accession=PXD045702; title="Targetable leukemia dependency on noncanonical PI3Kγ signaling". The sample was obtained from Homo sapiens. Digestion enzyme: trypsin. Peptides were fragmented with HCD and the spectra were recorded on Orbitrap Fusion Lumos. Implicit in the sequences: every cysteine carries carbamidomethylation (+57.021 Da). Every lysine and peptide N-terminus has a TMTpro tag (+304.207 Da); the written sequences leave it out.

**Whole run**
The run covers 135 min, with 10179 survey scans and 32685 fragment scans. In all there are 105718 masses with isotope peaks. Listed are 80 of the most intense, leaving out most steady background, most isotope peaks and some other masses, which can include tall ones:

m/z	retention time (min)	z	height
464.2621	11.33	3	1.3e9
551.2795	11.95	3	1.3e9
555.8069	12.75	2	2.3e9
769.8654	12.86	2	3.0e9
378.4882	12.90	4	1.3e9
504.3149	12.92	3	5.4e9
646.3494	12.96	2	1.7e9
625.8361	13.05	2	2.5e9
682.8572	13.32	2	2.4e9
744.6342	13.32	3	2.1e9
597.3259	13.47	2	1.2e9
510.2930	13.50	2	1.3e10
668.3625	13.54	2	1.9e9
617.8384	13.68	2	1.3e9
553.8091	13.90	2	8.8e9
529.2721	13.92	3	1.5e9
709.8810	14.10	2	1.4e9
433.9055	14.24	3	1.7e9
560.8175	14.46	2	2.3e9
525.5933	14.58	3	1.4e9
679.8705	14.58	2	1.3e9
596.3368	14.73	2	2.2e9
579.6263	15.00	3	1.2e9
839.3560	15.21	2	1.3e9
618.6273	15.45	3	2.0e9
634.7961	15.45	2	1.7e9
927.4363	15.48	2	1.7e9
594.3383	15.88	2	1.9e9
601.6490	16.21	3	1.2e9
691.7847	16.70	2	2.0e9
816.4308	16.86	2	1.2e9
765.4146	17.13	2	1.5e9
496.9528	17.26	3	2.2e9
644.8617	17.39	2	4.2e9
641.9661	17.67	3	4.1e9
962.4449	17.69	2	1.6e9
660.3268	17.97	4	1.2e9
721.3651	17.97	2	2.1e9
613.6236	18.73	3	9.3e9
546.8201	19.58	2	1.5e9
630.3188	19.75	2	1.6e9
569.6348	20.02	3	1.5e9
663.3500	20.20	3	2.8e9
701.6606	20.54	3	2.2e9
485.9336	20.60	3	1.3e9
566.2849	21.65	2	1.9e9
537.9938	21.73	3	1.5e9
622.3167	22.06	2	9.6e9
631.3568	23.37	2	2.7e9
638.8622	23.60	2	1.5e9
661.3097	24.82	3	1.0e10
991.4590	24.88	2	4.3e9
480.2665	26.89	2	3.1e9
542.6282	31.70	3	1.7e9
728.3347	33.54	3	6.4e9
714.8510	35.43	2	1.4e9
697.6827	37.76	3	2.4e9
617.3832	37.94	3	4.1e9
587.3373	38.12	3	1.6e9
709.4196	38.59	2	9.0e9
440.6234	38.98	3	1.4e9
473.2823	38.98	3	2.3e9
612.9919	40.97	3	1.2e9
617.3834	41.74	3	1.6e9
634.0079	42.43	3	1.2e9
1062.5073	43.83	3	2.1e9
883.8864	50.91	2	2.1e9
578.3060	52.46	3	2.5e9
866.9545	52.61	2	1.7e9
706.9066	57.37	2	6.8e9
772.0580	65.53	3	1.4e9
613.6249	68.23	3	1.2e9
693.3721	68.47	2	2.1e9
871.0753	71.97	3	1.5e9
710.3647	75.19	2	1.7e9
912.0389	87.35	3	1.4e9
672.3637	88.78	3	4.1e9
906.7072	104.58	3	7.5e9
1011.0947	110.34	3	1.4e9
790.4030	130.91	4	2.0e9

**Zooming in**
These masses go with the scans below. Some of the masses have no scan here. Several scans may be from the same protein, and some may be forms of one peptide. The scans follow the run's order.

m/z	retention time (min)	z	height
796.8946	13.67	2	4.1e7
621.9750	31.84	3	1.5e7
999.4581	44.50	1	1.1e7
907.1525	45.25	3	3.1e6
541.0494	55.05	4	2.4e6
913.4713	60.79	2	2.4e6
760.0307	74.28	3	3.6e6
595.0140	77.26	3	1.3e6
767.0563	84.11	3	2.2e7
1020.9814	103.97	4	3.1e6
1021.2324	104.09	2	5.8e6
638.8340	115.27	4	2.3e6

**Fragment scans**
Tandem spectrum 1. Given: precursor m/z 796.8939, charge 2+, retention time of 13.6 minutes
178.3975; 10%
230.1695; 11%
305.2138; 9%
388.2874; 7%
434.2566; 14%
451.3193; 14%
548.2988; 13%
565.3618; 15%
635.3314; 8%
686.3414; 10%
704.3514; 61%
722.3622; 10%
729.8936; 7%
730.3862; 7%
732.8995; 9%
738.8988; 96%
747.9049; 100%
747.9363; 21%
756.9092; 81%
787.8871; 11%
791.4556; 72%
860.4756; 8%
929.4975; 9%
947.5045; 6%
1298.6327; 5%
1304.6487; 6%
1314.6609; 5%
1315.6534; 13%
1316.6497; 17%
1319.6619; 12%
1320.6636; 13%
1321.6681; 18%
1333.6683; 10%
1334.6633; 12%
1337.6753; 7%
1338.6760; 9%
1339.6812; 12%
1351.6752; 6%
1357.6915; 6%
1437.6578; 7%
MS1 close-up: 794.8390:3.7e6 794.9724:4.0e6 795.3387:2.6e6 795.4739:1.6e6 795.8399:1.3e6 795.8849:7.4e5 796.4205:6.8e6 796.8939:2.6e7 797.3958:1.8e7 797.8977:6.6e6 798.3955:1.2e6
Proposed sequence: ENSS(ph)PENK
How sure: very high
Protein: Denticleless protein homolog (DTL, Q9NZJ0)
Marked peaks:
tag ion	305.2138
b(1)	434.2566
y(1)	451.3193
b(2)	548.2988
y(2)	565.3618
b(3)	635.3314
b(4)-98	704.3514
parent-98(2+)	747.9049
parent-18(2+)	787.8871
y(4)	791.4556
y(5)-98	860.4756
y(6)-98	947.5045

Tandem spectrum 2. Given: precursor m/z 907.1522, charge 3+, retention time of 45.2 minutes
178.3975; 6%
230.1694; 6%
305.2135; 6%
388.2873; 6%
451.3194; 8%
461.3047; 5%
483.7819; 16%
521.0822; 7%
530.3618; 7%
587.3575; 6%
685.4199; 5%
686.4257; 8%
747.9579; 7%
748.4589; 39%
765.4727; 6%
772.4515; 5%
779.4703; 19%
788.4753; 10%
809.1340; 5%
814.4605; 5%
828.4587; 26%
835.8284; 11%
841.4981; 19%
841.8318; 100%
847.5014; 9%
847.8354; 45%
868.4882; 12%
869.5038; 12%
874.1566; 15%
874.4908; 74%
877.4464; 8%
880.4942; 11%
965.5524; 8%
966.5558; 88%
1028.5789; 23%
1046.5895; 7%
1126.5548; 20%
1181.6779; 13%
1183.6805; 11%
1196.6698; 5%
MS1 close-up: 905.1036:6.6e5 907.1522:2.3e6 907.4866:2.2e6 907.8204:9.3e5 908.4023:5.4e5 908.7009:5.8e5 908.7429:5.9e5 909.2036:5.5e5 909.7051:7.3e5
Proposed sequence: RGS(ph)VSSVS(ph)PKPPSSFK
How sure: low
Competing matches: RGSVS(ph)SVS(ph)PKPPSSFK, very low; RGSVSS(ph)VS(ph)PKPPSSFK, very low; RGS(ph)VSS(ph)VSPKPPSSFK, very low
Protein: Denticleless protein homolog (DTL, Q9NZJ0)
Marked peaks for the leading candidate:
tag ion	305.2135
y(1)	451.3194
y(6)(2+)	483.7819
internal-PK	530.3618
b(3)-98	587.3575
y(3)	685.4199
b(4)-98	686.4257
y(8)(2+)	748.4589
y(4)	772.4515
b(10)-98(2+)	828.4587
y(5)	869.5038
parent-98(3+)	874.4908
b(10)(2+)	877.4464
y(6)	966.5558
b(8)-98	1126.5548

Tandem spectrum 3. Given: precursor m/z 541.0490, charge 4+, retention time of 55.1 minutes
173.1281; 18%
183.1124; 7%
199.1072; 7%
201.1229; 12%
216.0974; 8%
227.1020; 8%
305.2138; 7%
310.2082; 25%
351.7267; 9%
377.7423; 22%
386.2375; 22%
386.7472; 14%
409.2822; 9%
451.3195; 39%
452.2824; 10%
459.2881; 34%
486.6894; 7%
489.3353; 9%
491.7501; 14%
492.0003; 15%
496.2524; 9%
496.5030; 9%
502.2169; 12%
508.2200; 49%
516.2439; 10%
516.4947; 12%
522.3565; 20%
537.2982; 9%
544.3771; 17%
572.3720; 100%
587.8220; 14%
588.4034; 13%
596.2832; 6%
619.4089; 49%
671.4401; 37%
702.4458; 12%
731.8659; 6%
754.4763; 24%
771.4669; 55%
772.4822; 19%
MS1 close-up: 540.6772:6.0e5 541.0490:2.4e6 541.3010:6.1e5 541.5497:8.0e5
Proposed sequence: PGLVTVTSSQST(ph)PAK
How sure: moderate
Competing matches: PGLVTVTSSQS(ph)TPAK, very low; PGLVTVTSS(ph)QSTPAK, very low; PGLVTVTS(ph)SQSTPAK, very low
Protein: Denticleless protein homolog (DTL, Q9NZJ0)
Marked peaks for the leading candidate:
internal-VT-28	173.1281
internal-VT-18	183.1124
internal-VT	201.1229
internal-SQ	216.0974
tag ion	305.2138
y(3)(2+)	310.2082
y(4)-98(2+)	351.7267
y(1)	451.3195
b(2)	459.2881
y(2)	522.3565
a(3)	544.3771
b(3)	572.3720
y(3)	619.4089
b(4)	671.4401
y(4)-98	702.4458
b(5)-18	754.4763
b(5)	772.4822

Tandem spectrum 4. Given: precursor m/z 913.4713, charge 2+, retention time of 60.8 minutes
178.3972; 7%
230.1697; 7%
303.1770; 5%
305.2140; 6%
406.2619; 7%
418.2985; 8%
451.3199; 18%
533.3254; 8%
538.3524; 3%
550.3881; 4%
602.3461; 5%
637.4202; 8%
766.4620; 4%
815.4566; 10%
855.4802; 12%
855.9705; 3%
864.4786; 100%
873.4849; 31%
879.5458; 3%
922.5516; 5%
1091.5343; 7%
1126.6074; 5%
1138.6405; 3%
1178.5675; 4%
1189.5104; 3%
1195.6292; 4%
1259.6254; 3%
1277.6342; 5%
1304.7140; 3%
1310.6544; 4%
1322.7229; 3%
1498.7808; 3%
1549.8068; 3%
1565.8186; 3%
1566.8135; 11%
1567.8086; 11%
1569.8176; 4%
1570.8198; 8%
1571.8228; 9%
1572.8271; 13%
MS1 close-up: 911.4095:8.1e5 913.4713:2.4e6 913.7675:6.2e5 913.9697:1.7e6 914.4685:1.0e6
Proposed sequence: LDS(ph)SCLESVK
How sure: very high
Protein: Denticleless protein homolog (DTL, Q9NZJ0)
Marked peaks:
tag ion	305.2140
b(1)	418.2985
y(1)	451.3199
b(2)	533.3254
y(2)	550.3881
b(3)-98	602.3461
y(3)	637.4202
y(4)	766.4620
parent-98(2+)	864.4786
y(5)	879.5458
b(7)-98	1091.5343
y(7)	1126.6074
b(8)-98	1178.5675
b(7)	1189.5104
y(8)-98	1195.6292
b(9)-98	1277.6342
y(9)-98	1310.6544

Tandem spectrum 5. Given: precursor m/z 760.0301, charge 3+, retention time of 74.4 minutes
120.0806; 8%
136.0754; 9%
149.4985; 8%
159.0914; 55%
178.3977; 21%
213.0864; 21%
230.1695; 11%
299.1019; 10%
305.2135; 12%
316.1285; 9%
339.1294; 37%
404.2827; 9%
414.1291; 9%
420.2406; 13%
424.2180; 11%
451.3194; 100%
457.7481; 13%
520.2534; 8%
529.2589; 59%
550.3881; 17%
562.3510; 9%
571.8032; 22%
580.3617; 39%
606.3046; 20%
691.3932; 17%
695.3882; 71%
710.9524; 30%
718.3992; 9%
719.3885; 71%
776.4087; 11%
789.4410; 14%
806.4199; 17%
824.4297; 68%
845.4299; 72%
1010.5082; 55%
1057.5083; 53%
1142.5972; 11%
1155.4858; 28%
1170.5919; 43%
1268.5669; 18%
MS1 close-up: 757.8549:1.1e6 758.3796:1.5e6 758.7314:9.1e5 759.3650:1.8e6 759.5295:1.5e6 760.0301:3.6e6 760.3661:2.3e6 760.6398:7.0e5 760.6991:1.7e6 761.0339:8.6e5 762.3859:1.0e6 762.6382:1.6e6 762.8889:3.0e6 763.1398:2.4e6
Proposed sequence: DEGIGS(ph)PDIWEDEK
How sure: very high
Protein: Transcription factor AP-4 (TFAP4, Q01664)
Marked peaks:
immonium W	159.0914
internal-PD	213.0864
tag ion	305.2135
internal-WE	316.1285
b(1)	420.2406
y(1)	451.3194
y(2)-18	562.3510
y(2)	580.3617
b(3)	606.3046
a(4)	691.3932
y(3)	695.3882
b(4)	719.3885
b(5)	776.4087
y(4)-18	806.4199
y(4)	824.4297
b(6)-98	845.4299
y(5)	1010.5082
b(8)-98	1057.5083
b(8)	1155.4858
b(9)-98	1170.5919
b(9)	1268.5669

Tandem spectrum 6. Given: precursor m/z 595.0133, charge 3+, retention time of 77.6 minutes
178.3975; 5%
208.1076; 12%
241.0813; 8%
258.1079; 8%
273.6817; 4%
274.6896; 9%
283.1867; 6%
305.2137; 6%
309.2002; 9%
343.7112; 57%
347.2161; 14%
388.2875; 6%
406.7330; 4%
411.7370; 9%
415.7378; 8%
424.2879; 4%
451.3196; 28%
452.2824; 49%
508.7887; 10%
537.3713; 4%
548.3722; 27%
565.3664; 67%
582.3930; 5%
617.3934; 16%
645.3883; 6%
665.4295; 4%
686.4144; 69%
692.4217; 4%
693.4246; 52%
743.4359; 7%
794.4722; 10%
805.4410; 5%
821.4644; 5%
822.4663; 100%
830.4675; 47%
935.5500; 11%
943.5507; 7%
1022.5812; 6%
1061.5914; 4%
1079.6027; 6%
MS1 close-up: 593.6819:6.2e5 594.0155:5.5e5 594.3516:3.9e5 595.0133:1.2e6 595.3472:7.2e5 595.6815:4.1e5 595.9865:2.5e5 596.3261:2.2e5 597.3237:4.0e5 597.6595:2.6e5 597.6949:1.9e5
Proposed sequence: FIQELSGSS(-h2o)PK
How sure: high
Protein: Transcription factor AP-4 (TFAP4, Q01664)
Marked peaks:
internal-QE	258.1079
y(2)(2+)	274.6896
tag ion	305.2137
y(3)(2+)	309.2002
y(4)-18(2+)	343.7112
y(6)-18(2+)	415.7378
a(1)	424.2879
y(1)	451.3196
b(1)	452.2824
a(2)	537.3713
y(2)	548.3722
b(2)	565.3664
y(3)	617.3934
a(3)	665.4295
y(4)-18	686.4144
b(3)	693.4246
y(5)-18	743.4359
a(4)	794.4722
b(4)-17	805.4410
b(4)	822.4663
y(6)-18	830.4675
b(5)	935.5500
y(7)-18	943.5507
b(6)	1022.5812
b(7)-18	1061.5914
b(7)	1079.6027

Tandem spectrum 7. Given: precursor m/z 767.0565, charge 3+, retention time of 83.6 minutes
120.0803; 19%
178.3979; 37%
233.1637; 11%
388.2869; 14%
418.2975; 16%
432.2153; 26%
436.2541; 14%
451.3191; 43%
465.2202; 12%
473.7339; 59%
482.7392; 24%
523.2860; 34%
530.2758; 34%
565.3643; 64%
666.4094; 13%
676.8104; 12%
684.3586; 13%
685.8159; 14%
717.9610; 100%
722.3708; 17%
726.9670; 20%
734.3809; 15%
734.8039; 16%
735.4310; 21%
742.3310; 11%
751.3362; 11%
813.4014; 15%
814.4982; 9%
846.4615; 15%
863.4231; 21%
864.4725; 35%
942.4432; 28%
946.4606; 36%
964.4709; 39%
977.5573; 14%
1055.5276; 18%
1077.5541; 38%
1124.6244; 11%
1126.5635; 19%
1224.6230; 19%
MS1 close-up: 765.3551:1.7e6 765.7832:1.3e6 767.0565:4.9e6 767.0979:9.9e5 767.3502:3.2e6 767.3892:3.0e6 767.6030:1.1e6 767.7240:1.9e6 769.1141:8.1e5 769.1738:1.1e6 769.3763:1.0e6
Proposed sequence: MSPNETLFLES(ph)TNK
How sure: very high
Protein: Ras-related GTP-binding protein C (RRAGC, Q9HB90) (or a close relative)
Marked peaks:
immonium F	120.0803
b(1)	436.2541
y(1)	451.3191
b(2)	523.2860
y(2)	565.3643
y(3)	666.4094
b(4)	734.3809
y(4)-98	735.4310
b(5)	863.4231
y(5)-98	864.4725
b(6)-18	946.4606
b(6)	964.4709
y(6)-98	977.5573
b(7)	1077.5541
y(7)-98	1124.6244
b(8)	1224.6230

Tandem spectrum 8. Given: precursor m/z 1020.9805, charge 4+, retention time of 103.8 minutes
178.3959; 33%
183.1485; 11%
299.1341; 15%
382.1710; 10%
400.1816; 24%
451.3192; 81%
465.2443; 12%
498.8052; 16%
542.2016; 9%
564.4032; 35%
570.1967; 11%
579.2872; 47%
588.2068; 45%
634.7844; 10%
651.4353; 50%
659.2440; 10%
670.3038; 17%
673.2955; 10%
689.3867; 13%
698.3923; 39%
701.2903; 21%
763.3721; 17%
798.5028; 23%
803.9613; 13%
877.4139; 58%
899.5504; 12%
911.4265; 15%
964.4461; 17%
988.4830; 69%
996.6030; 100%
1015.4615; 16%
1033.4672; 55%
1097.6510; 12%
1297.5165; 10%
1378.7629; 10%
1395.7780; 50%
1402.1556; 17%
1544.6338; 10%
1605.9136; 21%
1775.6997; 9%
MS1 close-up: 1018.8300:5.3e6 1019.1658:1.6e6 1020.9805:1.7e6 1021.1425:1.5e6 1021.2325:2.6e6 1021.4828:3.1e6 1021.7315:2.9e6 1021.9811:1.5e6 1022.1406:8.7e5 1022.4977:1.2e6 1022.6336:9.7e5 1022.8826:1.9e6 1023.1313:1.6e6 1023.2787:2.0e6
Proposed sequence: CNPSNSS(ph)PSSAACAPSCAGDLPLPSNTPTFSIK
How sure: high
Protein: Denticleless protein homolog (DTL, Q9NZJ0)
Marked peaks:
internal-NPS	299.1341
internal-PSNT	400.1816
y(1)	451.3192
b(1)	465.2443
y(6)(2+)	498.8052
y(2)	564.4032
b(2)	579.2872
internal-PSCAGD	588.2068
y(3)	651.4353
y(10)-18(2+)	689.3867
y(10)(2+)	698.3923
b(4)	763.3721
y(4)	798.5028
b(5)	877.4139
y(5)	899.5504
b(6)	964.4461
y(6)	996.6030
b(7)-98	1033.4672
y(7)	1097.6510
b(9)-18	1297.5165
y(10)-17	1378.7629
y(10)	1395.7780
b(12)	1544.6338
y(12)	1605.9136
b(14)	1775.6997

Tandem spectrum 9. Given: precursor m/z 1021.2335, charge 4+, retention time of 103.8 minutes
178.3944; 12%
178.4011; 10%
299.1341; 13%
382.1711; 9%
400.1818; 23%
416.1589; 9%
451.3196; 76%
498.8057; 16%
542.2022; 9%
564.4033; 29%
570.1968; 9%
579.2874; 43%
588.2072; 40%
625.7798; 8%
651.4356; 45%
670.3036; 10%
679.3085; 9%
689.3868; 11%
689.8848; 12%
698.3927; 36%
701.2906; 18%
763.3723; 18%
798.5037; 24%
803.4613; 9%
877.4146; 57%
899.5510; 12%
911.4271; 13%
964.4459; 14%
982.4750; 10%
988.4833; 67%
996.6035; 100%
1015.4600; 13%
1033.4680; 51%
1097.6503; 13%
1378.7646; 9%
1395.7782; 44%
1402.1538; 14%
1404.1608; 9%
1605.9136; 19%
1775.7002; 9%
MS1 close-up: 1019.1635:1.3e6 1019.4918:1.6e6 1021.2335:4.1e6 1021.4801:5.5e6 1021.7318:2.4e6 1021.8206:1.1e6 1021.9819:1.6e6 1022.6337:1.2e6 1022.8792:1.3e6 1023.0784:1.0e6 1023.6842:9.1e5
Proposed sequence: CNPSNSS(ph)PSSAACAPSCAGDLPLPSNTPTFSIK selected as M+1
How sure: moderate
Protein: Denticleless protein homolog (DTL, Q9NZJ0), if the peptide is right
Marked peaks:
internal-NPS	299.1341
internal-PSNT	400.1818
internal-CAPS	416.1589
y(1)	451.3196
y(6)(2+)	498.8057
y(2)	564.4033
b(2)	579.2874
internal-PSCAGD	588.2072
y(3)	651.4356
y(10)-18(2+)	689.3868
y(10)-17(2+)	689.8848
y(10)(2+)	698.3927
b(4)	763.3723
y(4)	798.5037
y(12)(2+)	803.4613
b(5)	877.4146
y(5)	899.5510
b(6)	964.4459
y(6)	996.6035
b(7)-98	1033.4680
y(7)	1097.6503
y(10)	1395.7782
y(12)	1605.9136
b(14)	1775.7002

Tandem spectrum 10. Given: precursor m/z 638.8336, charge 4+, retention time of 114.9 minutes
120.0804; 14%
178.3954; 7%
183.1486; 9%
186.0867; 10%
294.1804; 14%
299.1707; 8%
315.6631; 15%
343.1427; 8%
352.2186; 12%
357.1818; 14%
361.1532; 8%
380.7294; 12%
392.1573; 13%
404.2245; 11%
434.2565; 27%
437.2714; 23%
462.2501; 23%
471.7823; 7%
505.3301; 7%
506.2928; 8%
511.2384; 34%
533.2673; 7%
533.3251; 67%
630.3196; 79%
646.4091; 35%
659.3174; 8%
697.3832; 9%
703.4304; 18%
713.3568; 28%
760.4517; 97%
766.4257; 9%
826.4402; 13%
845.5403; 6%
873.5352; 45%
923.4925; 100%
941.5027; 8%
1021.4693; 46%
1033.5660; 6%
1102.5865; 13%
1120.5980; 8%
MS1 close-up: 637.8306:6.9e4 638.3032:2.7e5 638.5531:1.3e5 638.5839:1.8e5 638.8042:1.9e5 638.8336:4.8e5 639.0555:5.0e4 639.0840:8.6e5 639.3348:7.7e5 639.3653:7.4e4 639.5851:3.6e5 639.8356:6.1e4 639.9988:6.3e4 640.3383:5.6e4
Proposed sequence: EVIGGLCSLANIPLT(ph)PETQR
How sure: very high
Protein: Transcription factor AP-4 (TFAP4, Q01664)
Marked peaks:
internal-AN	186.0867
internal-LAN	299.1707
y(5)(2+)	315.6631
internal-LCS-18	343.1427
y(6)-98(2+)	357.1818
internal-LCS	361.1532
internal-PLT(ph)	392.1573
y(3)	404.2245
b(1)	434.2565
y(8)-98(2+)	462.2501
a(2)	505.3301
y(8)(2+)	511.2384
y(4)	533.2673
b(2)	533.3251
y(5)	630.3196
b(3)	646.4091
b(4)	703.4304
y(6)-98	713.3568
b(5)	760.4517
y(7)-98	826.4402
a(6)	845.5403
b(6)	873.5352
y(8)-98	923.4925
y(8)	1021.4693
b(7)	1033.5660
b(8)-18	1102.5865
b(8)	1120.5980

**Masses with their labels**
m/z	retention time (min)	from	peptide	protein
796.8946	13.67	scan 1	ENSS(ph)PENK	DTL
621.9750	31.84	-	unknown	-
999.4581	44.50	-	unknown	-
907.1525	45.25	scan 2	RGS(ph)VSSVS(ph)PKPPSSFK (site uncertain)	DTL
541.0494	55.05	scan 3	PGLVTVTSSQST(ph)PAK (site uncertain)	DTL
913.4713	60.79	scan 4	LDS(ph)SCLESVK	DTL
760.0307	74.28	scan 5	DEGIGS(ph)PDIWEDEK	TFAP4
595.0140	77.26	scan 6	FIQELSGSS(-h2o)PK	TFAP4
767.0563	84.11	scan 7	MSPNETLFLES(ph)TNK	RRAGC (or a close relative)
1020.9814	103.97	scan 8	CNPSNSS(ph)PSSAACAPSCAGDLPLPSNTPTFSIK	DTL
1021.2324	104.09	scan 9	CNPSNSS(ph)PSSAACAPSCAGDLPLPSNTPTFSIK selected as M+1 (uncertain)	DTL, if the peptide is right
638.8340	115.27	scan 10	EVIGGLCSLANIPLT(ph)PETQR	TFAP4

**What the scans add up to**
- Scans 1, 2, 3, 4 and 8: 5 peptides of Denticleless protein homolog (DTL, Q9NZJ0). These scans cover residues 418-432, 438-470, 483-498, 555-564 and 653-660 of its 730 residues. Scan 9 may belong here too.
- Scans 5, 6 and 10: 3 peptides of Transcription factor AP-4 (TFAP4, Q01664). These scans cover residues 23-42, 116-126 and 134-147 of its 338 residues.